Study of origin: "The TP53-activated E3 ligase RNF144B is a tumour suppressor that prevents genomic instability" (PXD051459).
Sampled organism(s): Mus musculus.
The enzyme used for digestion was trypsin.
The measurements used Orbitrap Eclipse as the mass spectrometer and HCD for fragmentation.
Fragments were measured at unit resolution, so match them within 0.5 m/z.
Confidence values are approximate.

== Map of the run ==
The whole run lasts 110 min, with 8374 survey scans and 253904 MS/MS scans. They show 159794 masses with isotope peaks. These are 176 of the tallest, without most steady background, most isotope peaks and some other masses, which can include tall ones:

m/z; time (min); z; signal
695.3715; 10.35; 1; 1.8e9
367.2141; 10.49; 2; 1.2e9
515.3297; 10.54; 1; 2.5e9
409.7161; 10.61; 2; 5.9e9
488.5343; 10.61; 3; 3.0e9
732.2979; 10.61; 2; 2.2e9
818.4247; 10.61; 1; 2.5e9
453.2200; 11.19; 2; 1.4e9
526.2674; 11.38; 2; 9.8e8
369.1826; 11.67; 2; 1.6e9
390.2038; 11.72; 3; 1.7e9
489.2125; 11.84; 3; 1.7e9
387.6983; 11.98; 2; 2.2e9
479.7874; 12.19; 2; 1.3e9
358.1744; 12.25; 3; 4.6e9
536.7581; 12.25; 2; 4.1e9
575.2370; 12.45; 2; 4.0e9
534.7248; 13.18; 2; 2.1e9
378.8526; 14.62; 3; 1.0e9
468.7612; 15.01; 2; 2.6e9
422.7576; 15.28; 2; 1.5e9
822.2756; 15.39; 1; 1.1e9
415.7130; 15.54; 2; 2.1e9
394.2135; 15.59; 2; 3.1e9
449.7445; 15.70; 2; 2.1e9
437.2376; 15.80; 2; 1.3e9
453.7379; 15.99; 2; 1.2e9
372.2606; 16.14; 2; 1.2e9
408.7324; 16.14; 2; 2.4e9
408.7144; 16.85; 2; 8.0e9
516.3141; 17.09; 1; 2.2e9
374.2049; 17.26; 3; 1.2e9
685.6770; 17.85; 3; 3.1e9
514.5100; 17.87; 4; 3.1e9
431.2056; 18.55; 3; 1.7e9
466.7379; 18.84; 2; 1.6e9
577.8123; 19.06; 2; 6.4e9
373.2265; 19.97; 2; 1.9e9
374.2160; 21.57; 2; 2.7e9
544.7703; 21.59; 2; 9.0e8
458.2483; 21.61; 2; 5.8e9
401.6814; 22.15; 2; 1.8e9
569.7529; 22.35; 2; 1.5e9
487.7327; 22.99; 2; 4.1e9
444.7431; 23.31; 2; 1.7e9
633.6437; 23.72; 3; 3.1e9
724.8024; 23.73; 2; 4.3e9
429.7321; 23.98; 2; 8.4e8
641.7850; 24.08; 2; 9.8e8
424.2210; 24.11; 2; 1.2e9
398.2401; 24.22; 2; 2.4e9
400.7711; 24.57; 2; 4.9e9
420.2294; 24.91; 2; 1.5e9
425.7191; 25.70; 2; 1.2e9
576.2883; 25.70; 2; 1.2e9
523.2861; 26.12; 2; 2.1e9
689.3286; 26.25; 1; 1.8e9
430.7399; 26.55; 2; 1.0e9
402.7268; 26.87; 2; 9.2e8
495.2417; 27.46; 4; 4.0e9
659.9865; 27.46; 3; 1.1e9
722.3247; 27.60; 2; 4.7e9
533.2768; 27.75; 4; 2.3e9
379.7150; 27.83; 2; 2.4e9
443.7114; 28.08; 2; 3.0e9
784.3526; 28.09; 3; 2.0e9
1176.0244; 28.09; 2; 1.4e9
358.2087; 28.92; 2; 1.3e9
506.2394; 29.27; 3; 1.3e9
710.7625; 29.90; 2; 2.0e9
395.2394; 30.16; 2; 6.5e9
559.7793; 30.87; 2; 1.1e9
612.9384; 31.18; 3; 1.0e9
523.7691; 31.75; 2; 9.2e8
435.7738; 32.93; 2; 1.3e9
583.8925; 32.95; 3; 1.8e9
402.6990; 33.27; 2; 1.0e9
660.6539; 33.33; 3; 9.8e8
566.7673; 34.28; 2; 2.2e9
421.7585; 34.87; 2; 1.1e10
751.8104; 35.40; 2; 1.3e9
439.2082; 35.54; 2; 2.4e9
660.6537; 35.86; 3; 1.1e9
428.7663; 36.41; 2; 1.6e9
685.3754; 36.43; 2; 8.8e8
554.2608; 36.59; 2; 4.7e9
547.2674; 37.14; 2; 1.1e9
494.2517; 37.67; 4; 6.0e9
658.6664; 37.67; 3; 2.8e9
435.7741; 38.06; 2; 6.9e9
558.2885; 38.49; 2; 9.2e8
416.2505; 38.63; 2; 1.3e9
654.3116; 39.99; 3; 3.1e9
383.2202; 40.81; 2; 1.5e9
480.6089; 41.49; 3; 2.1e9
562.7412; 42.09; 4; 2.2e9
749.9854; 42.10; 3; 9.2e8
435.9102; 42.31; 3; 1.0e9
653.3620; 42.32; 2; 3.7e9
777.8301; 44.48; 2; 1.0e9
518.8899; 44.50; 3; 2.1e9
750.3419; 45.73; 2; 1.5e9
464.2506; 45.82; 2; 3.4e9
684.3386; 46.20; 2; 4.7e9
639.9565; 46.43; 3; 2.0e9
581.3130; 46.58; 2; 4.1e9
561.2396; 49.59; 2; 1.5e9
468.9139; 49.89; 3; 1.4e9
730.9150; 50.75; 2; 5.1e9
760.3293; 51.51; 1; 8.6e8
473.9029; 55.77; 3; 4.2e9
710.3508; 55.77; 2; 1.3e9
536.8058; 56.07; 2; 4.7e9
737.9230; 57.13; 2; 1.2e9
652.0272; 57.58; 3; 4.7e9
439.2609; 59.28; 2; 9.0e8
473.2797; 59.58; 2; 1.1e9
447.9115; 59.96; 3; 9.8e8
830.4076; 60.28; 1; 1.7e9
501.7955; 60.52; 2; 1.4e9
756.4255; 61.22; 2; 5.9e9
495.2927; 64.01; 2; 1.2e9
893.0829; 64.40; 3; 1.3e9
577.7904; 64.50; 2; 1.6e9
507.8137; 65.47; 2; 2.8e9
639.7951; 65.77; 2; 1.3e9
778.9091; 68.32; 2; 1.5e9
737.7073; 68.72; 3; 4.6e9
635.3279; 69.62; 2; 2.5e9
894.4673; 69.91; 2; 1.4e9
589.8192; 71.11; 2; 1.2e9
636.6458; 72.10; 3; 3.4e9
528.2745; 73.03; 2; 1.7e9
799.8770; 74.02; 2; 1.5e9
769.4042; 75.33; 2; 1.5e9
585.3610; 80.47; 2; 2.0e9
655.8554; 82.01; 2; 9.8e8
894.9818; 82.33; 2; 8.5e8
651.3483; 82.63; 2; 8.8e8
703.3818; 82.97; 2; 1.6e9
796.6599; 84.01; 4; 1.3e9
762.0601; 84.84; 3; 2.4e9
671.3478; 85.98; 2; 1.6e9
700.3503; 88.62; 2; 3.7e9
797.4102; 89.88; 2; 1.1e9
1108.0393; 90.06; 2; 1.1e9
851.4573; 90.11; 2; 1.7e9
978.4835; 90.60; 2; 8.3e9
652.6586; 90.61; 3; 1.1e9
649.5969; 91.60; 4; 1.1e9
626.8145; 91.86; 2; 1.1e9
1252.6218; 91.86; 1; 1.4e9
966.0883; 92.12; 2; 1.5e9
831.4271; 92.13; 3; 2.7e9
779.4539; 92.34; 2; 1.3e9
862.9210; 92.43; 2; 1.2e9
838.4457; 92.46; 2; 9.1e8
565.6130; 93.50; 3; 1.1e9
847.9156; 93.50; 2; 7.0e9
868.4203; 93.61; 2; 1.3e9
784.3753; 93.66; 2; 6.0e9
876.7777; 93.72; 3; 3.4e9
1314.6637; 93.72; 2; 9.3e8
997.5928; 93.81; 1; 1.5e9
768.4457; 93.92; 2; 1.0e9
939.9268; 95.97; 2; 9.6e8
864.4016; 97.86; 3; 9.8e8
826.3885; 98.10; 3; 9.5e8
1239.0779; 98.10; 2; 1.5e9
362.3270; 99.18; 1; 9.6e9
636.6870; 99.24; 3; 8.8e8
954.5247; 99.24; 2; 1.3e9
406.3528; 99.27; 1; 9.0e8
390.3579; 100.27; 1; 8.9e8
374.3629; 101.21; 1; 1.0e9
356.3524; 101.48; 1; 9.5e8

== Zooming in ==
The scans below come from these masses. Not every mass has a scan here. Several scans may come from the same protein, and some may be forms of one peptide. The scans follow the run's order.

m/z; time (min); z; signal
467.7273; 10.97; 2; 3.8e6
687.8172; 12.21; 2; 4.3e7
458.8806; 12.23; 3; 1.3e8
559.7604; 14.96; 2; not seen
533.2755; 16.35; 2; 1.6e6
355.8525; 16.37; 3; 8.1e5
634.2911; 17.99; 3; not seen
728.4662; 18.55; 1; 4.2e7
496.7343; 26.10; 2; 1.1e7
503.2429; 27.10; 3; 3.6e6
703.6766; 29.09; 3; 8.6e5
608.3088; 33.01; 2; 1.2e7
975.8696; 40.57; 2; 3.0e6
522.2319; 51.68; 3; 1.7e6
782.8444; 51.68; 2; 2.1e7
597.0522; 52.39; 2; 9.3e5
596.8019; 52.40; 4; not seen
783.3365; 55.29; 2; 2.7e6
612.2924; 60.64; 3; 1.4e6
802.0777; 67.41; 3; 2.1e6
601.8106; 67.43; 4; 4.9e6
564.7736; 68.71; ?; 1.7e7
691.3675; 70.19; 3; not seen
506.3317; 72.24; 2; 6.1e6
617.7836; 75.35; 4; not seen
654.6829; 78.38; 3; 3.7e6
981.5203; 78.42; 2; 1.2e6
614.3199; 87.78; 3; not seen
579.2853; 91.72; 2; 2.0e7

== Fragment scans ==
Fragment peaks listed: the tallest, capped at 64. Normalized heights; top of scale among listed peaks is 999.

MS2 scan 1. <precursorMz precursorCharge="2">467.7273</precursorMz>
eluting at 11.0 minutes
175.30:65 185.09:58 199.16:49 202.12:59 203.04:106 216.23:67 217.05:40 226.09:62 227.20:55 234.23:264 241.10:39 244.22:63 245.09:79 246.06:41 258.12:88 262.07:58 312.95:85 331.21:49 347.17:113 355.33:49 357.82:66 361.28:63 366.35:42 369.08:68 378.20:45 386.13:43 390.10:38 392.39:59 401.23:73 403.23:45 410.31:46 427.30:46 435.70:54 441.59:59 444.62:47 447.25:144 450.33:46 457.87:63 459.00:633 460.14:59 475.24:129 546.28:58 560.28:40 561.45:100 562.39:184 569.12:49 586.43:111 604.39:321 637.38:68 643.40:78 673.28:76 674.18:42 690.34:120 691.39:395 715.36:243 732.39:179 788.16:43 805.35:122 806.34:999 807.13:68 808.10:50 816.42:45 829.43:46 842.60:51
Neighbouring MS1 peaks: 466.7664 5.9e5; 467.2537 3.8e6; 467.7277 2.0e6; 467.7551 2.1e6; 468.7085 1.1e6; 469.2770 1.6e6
Peak annotations: {"459.00": "p-H2O++", "604.39": "y5", "234.23": "y2", "715.36": "y6-NH3", "732.39": "y6", "475.24": "y4", "347.17": "y3", "203.04": "b2", "673.28": "a6", "185.09": "b2-H2O", "331.21": "b3"}
Plausible peptides:
1. DSQEQLSK (99%)

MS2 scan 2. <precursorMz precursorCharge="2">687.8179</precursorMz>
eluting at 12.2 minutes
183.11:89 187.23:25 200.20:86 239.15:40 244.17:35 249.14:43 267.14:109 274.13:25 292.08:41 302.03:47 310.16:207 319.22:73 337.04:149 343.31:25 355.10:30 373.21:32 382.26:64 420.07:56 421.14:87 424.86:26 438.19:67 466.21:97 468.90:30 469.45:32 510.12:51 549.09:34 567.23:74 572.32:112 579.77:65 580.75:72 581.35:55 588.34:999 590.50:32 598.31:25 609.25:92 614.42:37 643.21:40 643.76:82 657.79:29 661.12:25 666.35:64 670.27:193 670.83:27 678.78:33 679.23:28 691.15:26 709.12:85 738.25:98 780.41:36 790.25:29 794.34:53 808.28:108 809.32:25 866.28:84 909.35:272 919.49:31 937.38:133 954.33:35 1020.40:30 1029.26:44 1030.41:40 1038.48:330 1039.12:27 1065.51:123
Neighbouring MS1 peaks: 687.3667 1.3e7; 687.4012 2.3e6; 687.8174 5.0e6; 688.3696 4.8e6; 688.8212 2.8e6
Peak annotations: {"588.34": "y9++", "1038.48": "y8", "909.35": "y7", "310.16": "y2", "337.04": "b3", "937.38": "b8", "1065.51": "b9", "808.28": "b7", "466.21": "b4", "183.11": "b2-NH3", "421.14": "y3-NH3", "200.20": "b2", "709.12": "b6", "567.23": "y4", "319.22": "b3-H2O", "666.35": "y5", "794.34": "y6", "292.08": "y2-H2O", "678.78": "p-H2O++", "1020.40": "y8-H2O", "790.25": "b7-H2O", "691.15": "b6-H2O", "809.32": "b7 13C"}
Plausible peptides:
1. AQHEDQVEQYK (99%)

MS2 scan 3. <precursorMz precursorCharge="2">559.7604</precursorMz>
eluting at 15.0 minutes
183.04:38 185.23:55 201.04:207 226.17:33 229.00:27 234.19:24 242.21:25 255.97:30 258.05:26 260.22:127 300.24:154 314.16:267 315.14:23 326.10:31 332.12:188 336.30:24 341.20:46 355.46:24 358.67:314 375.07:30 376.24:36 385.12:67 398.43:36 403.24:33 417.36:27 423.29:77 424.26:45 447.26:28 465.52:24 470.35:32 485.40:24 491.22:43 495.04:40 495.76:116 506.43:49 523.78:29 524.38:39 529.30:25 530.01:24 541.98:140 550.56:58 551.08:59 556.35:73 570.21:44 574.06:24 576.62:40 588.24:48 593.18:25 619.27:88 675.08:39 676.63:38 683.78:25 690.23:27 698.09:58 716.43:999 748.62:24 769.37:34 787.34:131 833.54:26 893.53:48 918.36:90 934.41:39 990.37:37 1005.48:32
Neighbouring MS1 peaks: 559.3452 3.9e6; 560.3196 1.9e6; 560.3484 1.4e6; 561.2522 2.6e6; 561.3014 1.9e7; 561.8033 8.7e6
Peak annotations: {"716.43": "y7", "358.67": "y7++", "314.16": "b3-H2O", "201.04": "b2", "332.12": "b3", "787.34": "y8", "918.36": "y9", "619.27": "y6", "385.12": "b4-H2O", "491.22": "y4", "183.04": "b2-H2O", "376.24": "y3", "769.37": "y8-H2O", "403.24": "b4", "375.07": "a4"}
Plausible peptides:
1. EAMAPGADTQK (99%)

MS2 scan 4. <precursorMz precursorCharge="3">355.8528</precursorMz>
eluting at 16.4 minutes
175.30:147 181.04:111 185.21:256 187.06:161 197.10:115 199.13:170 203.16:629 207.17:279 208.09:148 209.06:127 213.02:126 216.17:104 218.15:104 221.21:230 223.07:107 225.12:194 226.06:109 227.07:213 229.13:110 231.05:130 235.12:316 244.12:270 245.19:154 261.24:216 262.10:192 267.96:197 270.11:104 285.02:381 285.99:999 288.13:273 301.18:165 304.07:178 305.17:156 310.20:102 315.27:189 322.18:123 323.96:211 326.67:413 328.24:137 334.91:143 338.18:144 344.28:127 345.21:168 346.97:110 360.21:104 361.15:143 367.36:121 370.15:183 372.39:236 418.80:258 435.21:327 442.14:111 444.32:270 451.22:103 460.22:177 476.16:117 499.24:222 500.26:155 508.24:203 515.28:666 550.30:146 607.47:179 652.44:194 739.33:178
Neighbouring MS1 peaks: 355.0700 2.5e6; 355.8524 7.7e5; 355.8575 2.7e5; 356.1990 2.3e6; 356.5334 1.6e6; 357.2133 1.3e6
Peak annotations: {"435.21": "y3", "288.13": "y2", "244.12": "b2", "550.30": "y4", "216.17": "a2"}
Plausible peptides:
1. RSQSGDFLR (99%)

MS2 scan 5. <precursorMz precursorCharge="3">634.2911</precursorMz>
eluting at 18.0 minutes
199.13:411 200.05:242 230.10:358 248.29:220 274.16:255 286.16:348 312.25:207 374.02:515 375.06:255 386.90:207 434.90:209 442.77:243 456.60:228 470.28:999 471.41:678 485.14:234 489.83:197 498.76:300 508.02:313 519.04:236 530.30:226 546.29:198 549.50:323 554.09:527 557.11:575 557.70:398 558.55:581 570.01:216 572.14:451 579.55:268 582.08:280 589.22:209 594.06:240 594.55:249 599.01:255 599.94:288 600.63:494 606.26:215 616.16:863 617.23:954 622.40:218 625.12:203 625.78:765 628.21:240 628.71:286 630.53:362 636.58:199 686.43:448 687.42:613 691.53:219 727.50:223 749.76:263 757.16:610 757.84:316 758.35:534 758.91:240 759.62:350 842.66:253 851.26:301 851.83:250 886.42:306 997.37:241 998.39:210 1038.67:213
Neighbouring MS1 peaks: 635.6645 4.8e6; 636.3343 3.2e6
Peak annotations: {"470.28": "y4", "757.16": "y7", "557.11": "y5", "572.14": "b10++", "686.43": "y6", "199.13": "b2", "630.53": "y11++", "286.16": "b3", "886.42": "y8", "851.26": "y15++", "442.77": "b8++", "622.40": "b6-H2O"}
Plausible peptides:
1. TPSPKEEDEEAESPPEK as its M+2 isotope (99%)

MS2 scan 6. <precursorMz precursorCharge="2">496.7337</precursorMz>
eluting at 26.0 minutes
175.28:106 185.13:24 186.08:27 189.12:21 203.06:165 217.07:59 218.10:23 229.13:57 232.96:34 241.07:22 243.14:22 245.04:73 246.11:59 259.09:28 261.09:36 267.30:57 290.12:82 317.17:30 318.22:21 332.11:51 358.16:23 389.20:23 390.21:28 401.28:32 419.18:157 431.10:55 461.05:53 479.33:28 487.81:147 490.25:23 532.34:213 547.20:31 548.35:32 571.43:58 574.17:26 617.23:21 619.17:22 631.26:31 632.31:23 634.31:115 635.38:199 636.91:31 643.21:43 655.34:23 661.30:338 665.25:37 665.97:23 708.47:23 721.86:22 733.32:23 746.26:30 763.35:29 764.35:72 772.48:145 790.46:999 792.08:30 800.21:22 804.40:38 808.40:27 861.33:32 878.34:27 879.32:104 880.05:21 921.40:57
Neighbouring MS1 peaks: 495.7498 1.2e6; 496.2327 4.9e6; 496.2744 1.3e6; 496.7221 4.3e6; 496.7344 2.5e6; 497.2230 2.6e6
Peak annotations: {"790.46": "y7", "661.30": "y6", "532.34": "b5", "203.06": "b2 or y2", "487.81": "p-H2O++", "772.48": "b7-H2O or y7-H2O", "175.28": "a2", "548.35": "y5"}
Plausible peptides:
1. MAELSEEAL (98%)

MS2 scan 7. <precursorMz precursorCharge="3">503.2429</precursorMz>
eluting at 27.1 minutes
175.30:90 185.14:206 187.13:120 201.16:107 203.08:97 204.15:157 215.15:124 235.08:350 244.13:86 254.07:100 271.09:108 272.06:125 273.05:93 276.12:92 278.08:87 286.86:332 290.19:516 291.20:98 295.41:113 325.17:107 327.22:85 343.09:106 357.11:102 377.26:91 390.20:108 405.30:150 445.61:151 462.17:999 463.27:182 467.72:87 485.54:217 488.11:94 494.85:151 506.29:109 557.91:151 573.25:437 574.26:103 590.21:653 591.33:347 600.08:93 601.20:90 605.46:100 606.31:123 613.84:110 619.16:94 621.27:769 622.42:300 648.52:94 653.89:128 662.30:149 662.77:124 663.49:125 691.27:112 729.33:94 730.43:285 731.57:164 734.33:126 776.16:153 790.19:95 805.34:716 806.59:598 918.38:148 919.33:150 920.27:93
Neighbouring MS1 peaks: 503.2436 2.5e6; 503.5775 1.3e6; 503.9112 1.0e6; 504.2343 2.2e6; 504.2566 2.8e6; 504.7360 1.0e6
Peak annotations: {"462.17": "y4", "805.34": "b8", "590.21": "y5", "290.19": "y2", "185.14": "b2", "463.27": "y4 13C", "662.30": "y12++", "918.38": "b9", "613.84": "y11++", "203.08": "y3++"}
Plausible peptides:
1. AIPHAAEDIQGDDR (99%)

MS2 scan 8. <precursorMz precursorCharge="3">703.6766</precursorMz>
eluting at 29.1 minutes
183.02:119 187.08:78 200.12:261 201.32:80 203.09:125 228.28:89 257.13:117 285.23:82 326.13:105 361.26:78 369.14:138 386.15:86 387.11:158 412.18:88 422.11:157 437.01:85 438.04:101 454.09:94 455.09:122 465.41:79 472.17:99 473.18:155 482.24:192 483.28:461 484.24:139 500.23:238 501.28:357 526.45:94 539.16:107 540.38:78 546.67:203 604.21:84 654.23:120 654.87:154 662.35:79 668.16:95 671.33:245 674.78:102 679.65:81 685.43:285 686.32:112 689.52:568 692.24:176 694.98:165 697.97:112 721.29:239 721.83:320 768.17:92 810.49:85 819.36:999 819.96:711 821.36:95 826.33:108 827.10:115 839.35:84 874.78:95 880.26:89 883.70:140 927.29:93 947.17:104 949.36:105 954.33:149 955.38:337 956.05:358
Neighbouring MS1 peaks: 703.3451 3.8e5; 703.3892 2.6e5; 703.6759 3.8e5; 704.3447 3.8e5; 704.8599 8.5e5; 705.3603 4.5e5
Peak annotations: {"819.36": "y15++", "689.52": "y6", "955.38": "b10 or y18++", "721.83": "y13++", "200.12": "b2", "422.11": "y3", "954.33": "y8", "883.70": "y16++", "455.09": "b5-NH3", "183.02": "b2-NH3", "257.13": "b3", "826.33": "y7", "326.13": "b4-H2O", "472.17": "b5", "668.16": "b7", "454.09": "b5-H2O", "839.35": "b9-NH3"}
Plausible peptides:
1. AQGSQPVTSVAEQHPAVC[Carbamidomethyl]SR (99%)

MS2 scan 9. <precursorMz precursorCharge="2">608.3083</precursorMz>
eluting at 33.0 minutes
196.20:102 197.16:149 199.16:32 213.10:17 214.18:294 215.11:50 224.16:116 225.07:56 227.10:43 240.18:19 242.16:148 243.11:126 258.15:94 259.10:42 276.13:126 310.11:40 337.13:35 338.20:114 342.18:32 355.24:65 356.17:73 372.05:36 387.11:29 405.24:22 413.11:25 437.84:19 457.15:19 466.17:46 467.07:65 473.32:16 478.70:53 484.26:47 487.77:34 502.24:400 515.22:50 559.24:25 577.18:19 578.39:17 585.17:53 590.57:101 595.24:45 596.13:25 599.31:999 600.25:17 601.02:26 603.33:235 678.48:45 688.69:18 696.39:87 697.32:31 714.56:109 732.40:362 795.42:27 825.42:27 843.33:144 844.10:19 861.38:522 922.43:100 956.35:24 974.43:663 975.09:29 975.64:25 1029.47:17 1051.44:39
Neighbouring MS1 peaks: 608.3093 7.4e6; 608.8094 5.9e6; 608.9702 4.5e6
Peak annotations: {"599.31": "p-H2O++", "974.43": "y8", "861.38": "y7", "502.24": "y4", "732.40": "y6", "214.18": "a2", "603.33": "y5", "242.16": "b2", "843.33": "y7-H2O", "276.13": "y2", "224.16": "b2-H2O", "338.20": "b3-NH3", "922.43": "b8-H2O", "258.15": "y2-H2O", "696.39": "b6-H2O", "355.24": "b3", "595.24": "b5-H2O", "1051.44": "b9-H2O", "487.77": "y8++", "387.11": "y3-H2O", "405.24": "y3"}
Plausible peptides:
1. QLLEETPEEK (99%)

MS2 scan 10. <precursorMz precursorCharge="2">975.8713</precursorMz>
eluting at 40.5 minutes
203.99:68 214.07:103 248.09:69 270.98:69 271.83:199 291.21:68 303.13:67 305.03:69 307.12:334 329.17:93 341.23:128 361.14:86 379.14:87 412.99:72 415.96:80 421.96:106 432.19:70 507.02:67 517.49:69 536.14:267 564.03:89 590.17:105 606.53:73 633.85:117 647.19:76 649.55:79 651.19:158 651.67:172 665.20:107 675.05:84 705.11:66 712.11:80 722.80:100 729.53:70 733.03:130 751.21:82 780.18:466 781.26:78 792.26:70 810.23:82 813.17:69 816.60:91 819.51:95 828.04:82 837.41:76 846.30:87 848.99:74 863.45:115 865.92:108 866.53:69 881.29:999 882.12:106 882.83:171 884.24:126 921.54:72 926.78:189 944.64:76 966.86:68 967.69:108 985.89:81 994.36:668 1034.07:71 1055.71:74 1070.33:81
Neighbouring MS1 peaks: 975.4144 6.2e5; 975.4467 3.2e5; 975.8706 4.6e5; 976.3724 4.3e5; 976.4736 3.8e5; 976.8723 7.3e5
Peak annotations: {"881.29": "y7", "994.36": "y8", "780.18": "y6", "307.12": "y2", "536.14": "y4", "651.19": "y5", "865.92": "y15-H2O++", "665.20": "b7", "882.12": "y7 13C", "590.17": "b6-H2O", "722.80": "y12++", "751.21": "y13++", "810.23": "b8-H2O", "1070.33": "b10", "781.26": "y6 13C", "647.19": "b7-H2O", "432.19": "b4-H2O", "966.86": "p-H2O++", "507.02": "b5"}
Plausible peptides:
1. DSSC[Carbamidomethyl]GTGYELTEDNN[Deamidated]C[Carbamidomethyl]K (85%)
2. DSSC[Carbamidomethyl]GTGYELTEDN[Deamidated]NC[Carbamidomethyl]K (10%)
Too few site-determining ions to place the modification firmly.

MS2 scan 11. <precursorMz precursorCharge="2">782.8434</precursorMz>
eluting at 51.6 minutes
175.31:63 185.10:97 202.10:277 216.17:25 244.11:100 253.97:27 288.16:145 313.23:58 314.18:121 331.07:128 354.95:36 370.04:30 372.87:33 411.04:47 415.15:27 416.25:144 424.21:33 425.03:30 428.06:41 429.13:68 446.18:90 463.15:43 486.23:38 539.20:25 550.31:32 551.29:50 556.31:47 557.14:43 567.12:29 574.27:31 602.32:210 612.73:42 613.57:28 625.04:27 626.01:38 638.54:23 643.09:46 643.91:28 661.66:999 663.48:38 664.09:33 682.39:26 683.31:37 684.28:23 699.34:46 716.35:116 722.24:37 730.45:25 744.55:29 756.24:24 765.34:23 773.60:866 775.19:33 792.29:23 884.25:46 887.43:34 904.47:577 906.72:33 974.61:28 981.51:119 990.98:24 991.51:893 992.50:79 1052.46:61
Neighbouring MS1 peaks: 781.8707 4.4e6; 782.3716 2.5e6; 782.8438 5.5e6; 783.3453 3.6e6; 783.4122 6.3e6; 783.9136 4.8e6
Peak annotations: {"991.51": "y8", "904.47": "y7", "202.10": "b2", "602.32": "y4", "288.16": "y2", "416.25": "y3", "331.07": "b3", "314.18": "b3-NH3", "716.35": "y5", "185.10": "b2-NH3", "446.18": "b4", "992.50": "y8 13C", "429.13": "b4-NH3", "313.23": "b3-H2O", "556.31": "b5-H2O", "699.34": "y5-NH3", "887.43": "y7-NH3", "775.19": "b7-NH3", "574.27": "b5", "792.29": "b7"}
Plausible peptides:
1. SNEDQSMGNWQIR (99%)

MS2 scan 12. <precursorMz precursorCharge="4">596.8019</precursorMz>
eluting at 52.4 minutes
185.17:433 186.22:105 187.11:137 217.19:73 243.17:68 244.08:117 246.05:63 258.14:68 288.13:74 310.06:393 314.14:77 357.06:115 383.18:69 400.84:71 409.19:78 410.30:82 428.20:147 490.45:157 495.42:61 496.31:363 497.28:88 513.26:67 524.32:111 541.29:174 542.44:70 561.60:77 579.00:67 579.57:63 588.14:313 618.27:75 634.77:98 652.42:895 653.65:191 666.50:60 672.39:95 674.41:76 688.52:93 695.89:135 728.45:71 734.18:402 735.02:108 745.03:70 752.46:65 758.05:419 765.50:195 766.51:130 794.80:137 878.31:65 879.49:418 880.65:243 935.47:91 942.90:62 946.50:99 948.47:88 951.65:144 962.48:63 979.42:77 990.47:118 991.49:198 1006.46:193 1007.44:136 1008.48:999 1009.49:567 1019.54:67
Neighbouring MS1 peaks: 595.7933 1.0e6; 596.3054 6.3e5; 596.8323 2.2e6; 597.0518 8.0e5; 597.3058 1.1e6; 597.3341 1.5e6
Peak annotations: {"652.42": "y10++", "185.17": "b2", "758.05": "y19+++", "734.18": "y18+++", "310.06": "y2", "541.29": "b10++", "695.89": "y17+++", "672.39": "y16+++", "666.50": "y5"}
Plausible peptides:
1. LADALQELRAQHEDQVEQYK (65%)

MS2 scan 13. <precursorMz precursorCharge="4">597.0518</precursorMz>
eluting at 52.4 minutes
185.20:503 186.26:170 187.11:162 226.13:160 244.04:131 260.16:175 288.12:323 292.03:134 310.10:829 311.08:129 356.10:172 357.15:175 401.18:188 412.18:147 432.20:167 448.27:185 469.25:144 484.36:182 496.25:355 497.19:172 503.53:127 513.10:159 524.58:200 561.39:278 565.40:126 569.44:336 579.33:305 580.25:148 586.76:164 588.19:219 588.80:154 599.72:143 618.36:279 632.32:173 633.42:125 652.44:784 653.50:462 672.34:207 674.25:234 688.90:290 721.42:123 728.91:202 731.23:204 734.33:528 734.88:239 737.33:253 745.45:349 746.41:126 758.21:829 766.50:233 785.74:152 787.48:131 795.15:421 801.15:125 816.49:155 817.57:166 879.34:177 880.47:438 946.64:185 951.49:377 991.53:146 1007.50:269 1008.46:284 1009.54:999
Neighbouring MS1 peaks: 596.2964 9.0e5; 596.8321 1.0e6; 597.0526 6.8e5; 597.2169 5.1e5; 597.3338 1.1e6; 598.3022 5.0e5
Peak annotations: {"880.47": "b10", "951.49": "b11", "569.44": "y12++", "1007.50": "y23++", "588.19": "y6", "484.36": "y10++ or b5-NH3", "226.13": "y2-H2O", "588.80": "b14++", "244.04": "y2"}
Plausible peptides:
1. GEKGEAGPPGAAGPAGIKGPPGDDGPK as its M+1 isotope (98%)

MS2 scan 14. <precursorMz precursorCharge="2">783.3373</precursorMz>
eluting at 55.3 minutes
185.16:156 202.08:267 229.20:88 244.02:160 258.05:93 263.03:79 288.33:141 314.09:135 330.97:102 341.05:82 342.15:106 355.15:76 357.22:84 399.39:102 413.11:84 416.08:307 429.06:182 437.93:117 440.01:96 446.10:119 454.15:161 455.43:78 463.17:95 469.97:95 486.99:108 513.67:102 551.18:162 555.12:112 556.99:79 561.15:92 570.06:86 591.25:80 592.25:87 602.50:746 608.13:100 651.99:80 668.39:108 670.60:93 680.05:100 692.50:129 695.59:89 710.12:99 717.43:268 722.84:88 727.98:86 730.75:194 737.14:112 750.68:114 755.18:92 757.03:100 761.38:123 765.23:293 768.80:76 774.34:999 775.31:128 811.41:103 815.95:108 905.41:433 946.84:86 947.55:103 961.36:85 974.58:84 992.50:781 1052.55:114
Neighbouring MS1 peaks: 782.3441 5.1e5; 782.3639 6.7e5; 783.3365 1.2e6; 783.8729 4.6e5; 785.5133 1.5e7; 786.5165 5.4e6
Compared with scan 11, this peptide measures about 0.99 Da heavier. The peaks in common include scan 11's b2, b3, b4, y2, y3 and y4.
Peak annotations: {"992.50": "y8", "602.50": "y4", "905.41": "y7", "416.08": "y3", "717.43": "y5", "202.08": "b2", "429.06": "b4-NH3", "185.16": "b2-NH3", "288.33": "y2", "314.09": "b3-NH3", "446.10": "b4", "330.97": "b3", "556.99": "b5-NH3"}
Plausible peptides:
1. SNEDQSMGN[Deamidated]WQIR (98%)

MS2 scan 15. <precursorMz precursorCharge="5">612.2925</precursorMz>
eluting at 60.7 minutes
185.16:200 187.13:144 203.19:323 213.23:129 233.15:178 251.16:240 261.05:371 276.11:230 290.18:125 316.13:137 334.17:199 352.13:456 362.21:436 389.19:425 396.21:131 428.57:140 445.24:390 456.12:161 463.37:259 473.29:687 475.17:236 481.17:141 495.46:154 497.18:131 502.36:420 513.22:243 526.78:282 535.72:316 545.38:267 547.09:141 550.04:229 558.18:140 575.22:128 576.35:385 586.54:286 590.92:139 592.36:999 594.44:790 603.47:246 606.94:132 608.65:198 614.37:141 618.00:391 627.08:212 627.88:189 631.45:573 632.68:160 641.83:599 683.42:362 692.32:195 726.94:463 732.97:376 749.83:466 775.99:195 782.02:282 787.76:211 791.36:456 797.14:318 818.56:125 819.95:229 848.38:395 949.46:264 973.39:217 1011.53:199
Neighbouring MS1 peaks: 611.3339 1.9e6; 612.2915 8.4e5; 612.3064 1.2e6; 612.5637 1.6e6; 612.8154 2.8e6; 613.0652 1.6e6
Peak annotations: {"473.29": "y4", "732.97": "b17+++", "586.54": "y5", "782.02": "b18+++", "513.22": "b4", "1011.53": "b8", "608.65": "p-H2O^5", "396.21": "b3-H2O"}
Plausible peptides:
1. EHFVHFLTQC[Carbamidomethyl]HC[Carbamidomethyl]YHVAEFQLPQTK as its M+1 isotope (80%)

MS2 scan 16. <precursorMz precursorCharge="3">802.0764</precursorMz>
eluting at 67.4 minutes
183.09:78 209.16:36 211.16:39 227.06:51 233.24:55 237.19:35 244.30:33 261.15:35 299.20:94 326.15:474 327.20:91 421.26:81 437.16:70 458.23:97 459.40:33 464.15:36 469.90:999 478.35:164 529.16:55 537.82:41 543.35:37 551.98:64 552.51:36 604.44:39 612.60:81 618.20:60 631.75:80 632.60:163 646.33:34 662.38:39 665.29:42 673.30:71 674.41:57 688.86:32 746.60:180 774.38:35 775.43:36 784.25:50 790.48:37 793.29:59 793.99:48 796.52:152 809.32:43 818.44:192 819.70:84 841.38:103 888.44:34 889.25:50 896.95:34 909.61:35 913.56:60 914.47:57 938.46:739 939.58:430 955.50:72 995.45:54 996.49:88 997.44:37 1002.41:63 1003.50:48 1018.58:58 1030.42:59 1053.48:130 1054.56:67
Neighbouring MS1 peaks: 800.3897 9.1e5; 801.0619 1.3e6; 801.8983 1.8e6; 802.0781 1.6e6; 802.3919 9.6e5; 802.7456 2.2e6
Peak annotations: {"938.46": "b8-NH3", "939.58": "b8-NH3 13C", "818.44": "b7", "746.60": "b13++", "478.35": "b8++", "612.60": "y5", "631.75": "b10++", "955.50": "b8", "913.56": "y8", "543.35": "y10++", "896.95": "b16++", "688.86": "b12++"}
Plausible peptides:
1. RFSVSLQHFC[Carbamidomethyl]GGDLSTPIQVR (95%)

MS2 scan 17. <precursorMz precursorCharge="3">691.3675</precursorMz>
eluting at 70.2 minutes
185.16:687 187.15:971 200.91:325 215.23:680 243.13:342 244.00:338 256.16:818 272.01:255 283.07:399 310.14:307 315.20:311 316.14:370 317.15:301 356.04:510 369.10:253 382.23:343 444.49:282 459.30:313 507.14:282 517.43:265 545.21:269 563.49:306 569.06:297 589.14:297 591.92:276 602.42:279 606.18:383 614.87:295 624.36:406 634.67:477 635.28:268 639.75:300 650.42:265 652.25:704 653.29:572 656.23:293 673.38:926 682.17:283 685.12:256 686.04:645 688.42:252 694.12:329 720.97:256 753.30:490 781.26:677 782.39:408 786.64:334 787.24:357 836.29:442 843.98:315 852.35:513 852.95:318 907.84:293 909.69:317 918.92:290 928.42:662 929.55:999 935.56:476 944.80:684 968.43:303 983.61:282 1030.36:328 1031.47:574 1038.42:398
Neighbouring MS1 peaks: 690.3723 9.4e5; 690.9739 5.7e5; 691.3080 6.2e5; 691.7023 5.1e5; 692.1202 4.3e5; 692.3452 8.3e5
Peak annotations: {"256.16": "b3", "185.16": "b2", "944.80": "y18++", "928.42": "b18++", "686.04": "y13++", "852.35": "y16++", "624.36": "y6", "787.24": "y15++", "569.06": "y16+++", "918.92": "b18-H2O++", "983.61": "y9-NH3", "591.92": "y11-H2O++", "650.42": "y12++", "369.10": "b4"}
Plausible peptides:
1. AIALMTTAVISTC[Carbamidomethyl]DHGIVAK (99%)

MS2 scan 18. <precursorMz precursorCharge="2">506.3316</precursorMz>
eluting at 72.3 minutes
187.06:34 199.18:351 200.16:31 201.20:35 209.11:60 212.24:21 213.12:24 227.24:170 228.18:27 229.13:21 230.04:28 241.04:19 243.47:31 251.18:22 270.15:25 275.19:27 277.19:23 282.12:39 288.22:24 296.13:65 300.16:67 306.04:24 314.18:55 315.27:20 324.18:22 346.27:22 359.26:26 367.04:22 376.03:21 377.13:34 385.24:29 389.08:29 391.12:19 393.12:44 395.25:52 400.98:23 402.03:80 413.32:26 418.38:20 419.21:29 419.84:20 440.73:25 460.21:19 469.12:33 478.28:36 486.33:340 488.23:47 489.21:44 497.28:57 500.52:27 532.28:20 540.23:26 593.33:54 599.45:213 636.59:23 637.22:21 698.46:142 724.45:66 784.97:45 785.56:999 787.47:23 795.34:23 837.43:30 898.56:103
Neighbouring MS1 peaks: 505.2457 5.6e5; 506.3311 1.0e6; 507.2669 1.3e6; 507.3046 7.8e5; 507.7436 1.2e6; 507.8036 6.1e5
Peak annotations: {"785.56": "y7", "199.18": "a2", "486.33": "y4", "599.45": "y5", "227.24": "b2", "698.46": "y6", "898.56": "y8", "724.45": "b7", "296.13": "b3-H2O", "209.11": "b2-H2O", "314.18": "b3", "395.25": "b4-H2O", "413.32": "b4", "288.22": "y2"}
Plausible peptides:
1. LLSVLPTIR (99%)

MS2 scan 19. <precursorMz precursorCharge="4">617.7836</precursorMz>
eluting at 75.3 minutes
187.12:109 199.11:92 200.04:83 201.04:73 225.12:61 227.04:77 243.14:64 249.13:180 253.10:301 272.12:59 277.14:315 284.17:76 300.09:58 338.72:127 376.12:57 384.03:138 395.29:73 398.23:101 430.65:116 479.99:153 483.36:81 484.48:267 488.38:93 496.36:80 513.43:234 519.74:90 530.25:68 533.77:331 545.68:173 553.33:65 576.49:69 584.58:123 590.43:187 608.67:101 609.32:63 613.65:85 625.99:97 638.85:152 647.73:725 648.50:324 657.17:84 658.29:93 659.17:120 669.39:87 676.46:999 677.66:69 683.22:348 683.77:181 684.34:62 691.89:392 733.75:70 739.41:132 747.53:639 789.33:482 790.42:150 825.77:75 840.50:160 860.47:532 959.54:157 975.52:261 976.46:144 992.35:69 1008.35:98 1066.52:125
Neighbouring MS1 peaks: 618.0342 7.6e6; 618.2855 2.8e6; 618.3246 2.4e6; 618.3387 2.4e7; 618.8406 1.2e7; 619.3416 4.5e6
Peak annotations: {"676.46": "y5", "647.73": "b11++", "747.53": "b13++", "789.33": "y6", "683.22": "b12++", "533.77": "b9++", "253.10": "b2", "484.48": "b8++", "975.52": "y7", "513.43": "y4", "590.43": "b10++", "840.50": "b14++", "638.85": "b11-H2O++", "790.42": "y6 13C", "976.46": "y7 13C", "384.03": "b3", "338.72": "y5++", "1066.52": "b9", "430.65": "y10+++", "398.23": "y3", "658.29": "y5-H2O", "488.38": "y7++", "613.65": "p-H2O++++", "483.36": "b4", "496.36": "y4-NH3", "284.17": "y2", "395.29": "y6++", "677.66": "y5 13C", "225.12": "a2"}
Plausible peptides:
1. DHMVTMHDVLDAQWLYDNHK (99%)

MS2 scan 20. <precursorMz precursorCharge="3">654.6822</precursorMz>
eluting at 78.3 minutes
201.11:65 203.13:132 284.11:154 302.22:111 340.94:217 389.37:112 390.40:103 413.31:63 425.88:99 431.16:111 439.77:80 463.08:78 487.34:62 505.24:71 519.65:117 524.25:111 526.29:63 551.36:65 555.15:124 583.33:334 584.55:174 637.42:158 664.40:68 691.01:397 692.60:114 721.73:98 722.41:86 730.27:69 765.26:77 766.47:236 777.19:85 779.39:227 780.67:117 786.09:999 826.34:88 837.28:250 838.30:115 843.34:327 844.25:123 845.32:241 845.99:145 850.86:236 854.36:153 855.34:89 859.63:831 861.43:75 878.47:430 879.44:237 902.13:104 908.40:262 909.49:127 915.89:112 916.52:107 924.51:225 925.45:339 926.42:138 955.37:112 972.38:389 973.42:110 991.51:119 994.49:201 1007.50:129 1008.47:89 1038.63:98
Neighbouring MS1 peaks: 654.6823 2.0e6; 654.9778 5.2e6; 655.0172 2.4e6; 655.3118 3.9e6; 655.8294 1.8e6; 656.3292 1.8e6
Peak annotations: {"925.45": "y9", "583.33": "b5", "908.40": "b17++", "837.28": "y8-NH3", "924.51": "b8", "340.94": "b6++", "854.36": "y8", "926.42": "y9 13C", "555.15": "b10++", "519.65": "y10++ or b9++", "838.30": "y8-NH3 13C", "389.37": "b7++", "855.34": "y8 13C", "505.24": "y5"}
Plausible peptides:
1. RIITVPPFLAYGEEGDGK (99%)

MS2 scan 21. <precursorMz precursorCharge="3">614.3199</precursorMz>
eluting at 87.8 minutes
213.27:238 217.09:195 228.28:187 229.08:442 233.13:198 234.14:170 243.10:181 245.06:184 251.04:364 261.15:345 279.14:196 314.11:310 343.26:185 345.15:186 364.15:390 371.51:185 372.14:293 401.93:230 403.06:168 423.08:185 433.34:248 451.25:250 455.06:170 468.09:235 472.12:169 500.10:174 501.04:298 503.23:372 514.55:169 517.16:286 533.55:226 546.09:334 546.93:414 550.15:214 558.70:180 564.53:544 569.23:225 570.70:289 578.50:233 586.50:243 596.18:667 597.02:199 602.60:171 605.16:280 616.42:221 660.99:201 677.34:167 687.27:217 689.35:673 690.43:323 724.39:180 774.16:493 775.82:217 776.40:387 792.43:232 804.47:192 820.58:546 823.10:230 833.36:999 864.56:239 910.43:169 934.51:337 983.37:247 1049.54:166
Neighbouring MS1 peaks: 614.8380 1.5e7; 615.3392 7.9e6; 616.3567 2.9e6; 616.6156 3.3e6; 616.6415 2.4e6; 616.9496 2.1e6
Peak annotations: {"833.36": "y7", "689.35": "y5", "364.15": "b3", "776.40": "y6", "503.23": "y4", "251.04": "b2", "261.15": "y2", "934.51": "y8", "690.43": "y5 13C", "372.14": "y3-H2O", "451.25": "b4", "864.56": "y15++", "792.43": "b7", "533.55": "b10++", "660.99": "b12-H2O++", "233.13": "b2-H2O", "345.15": "y5++", "243.10": "y2-H2O", "677.34": "b6", "1049.54": "y9"}
Plausible peptides:
1. IHLSILDDTGSWLENK (99%)

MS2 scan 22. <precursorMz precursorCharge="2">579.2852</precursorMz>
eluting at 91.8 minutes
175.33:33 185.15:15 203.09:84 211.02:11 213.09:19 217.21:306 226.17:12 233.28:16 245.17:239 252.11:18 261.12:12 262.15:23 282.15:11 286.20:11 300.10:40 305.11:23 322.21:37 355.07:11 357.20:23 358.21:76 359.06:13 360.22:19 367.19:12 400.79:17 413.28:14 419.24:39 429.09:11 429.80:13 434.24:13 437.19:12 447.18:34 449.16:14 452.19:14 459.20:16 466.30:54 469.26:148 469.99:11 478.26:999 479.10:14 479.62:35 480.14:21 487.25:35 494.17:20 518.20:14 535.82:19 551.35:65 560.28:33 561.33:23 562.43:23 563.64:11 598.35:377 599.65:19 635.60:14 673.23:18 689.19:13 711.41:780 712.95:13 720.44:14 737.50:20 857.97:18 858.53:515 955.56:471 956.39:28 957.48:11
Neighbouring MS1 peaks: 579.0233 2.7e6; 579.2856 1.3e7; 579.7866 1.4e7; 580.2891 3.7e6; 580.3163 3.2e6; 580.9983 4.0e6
Peak annotations: {"478.26": "y7++", "711.41": "y5", "858.53": "y6", "955.56": "y7", "598.35": "y4", "469.26": "y3", "203.09": "b2", "300.10": "b3", "419.24": "a4", "322.21": "y2", "447.18": "b4", "560.28": "b5", "956.39": "y7 13C", "305.11": "y2-NH3"}
Plausible peptides:
1. SDPFLEFFR (99%)

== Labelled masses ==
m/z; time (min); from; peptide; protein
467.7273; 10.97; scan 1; DSQEQLSK; Rock2
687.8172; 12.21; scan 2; AQHEDQVEQYK; Lmna
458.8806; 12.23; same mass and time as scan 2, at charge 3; AQHEDQVEQYK; Lmna
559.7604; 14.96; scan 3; EAMAPGADTQK; Slc38a10
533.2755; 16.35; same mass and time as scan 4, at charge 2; RSQSGDFLR; Fkbp9
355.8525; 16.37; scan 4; RSQSGDFLR; Fkbp9
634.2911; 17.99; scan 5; TPSPKEEDEEAESPPEK as its M+2 isotope; Nucks1
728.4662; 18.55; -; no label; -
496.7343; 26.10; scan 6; MAELSEEAL; Usp5
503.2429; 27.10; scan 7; AIPHAAEDIQGDDR; Pafah1b2
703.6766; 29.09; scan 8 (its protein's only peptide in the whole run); AQGSQPVTSVAEQHPAVC[Carbamidomethyl]SR; Kmt2d (rests on one peptide)
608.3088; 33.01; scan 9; QLLEETPEEK; Pafah1b2
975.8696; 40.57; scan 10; DSSC[Carbamidomethyl]GTGYELTEDNN[Deamidated]C[Carbamidomethyl]K (site uncertain); Fbln1
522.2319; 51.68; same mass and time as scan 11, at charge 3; SNEDQSMGNWQIR; Lmna
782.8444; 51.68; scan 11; SNEDQSMGNWQIR; Lmna
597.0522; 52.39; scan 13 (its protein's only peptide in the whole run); GEKGEAGPPGAAGPAGIKGPPGDDGPK as its M+1 isotope; Col11a1 (rests on one peptide)
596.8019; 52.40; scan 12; LADALQELRAQHEDQVEQYK (uncertain); Lmna, if the peptide is right
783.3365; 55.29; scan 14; SNEDQSMGN[Deamidated]WQIR; Lmna
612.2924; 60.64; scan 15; EHFVHFLTQC[Carbamidomethyl]HC[Carbamidomethyl]YHVAEFQLPQTK as its M+1 isotope (uncertain); Igbp1, if the peptide is right
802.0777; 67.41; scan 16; RFSVSLQHFC[Carbamidomethyl]GGDLSTPIQVR; Cpne1
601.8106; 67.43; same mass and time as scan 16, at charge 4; RFSVSLQHFC[Carbamidomethyl]GGDLSTPIQVR; Cpne1
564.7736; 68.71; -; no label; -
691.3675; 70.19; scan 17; AIALMTTAVISTC[Carbamidomethyl]DHGIVAK; Dkc1
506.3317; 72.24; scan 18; LLSVLPTIR; Usp5
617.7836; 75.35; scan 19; DHMVTMHDVLDAQWLYDNHK; Dkc1
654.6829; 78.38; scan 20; RIITVPPFLAYGEEGDGK; Fkbp9
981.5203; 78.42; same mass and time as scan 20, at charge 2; RIITVPPFLAYGEEGDGK; Fkbp9
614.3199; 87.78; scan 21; IHLSILDDTGSWLENK; Ncapg2
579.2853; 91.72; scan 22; SDPFLEFFR; Cpne1

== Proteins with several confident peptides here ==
- Scans 2, 11 and 14: 2 peptides of Prelamin-A/C (Lmna, P48678). These scans cover residues 250-260 and 458-470 of its 665 residues. Scan 12 may belong here too.
- Scans 4 and 20: 2 peptides of Peptidyl-prolyl cis-trans isomerase FKBP9 (Fkbp9, Q9Z247). These scans cover residues 219-236 and 274-282 of its 570 residues.
- Scans 6 and 18: 2 peptides of Ubiquitin carboxyl-terminal hydrolase 5 (Usp5, P56399). These scans cover residues 1-17 of its 858 residues.
- Scans 7 and 9: 2 peptides of Platelet-activating factor acetylhydrolase IB subunit alpha2 (Pafah1b2, Q61206). These scans cover residues 10-23 and 215-224 of its 229 residues.
- Scans 16 and 22: 2 peptides of Copine-1 (Cpne1, Q8C166). These scans cover residues 157-165 and 190-210 of its 536 residues.
- Scans 17 and 19: 2 peptides of H/ACA ribonucleoprotein complex subunit DKC1 (Dkc1, Q9ESX5). These scans cover residues 258-277 and 346-365 of its 509 residues.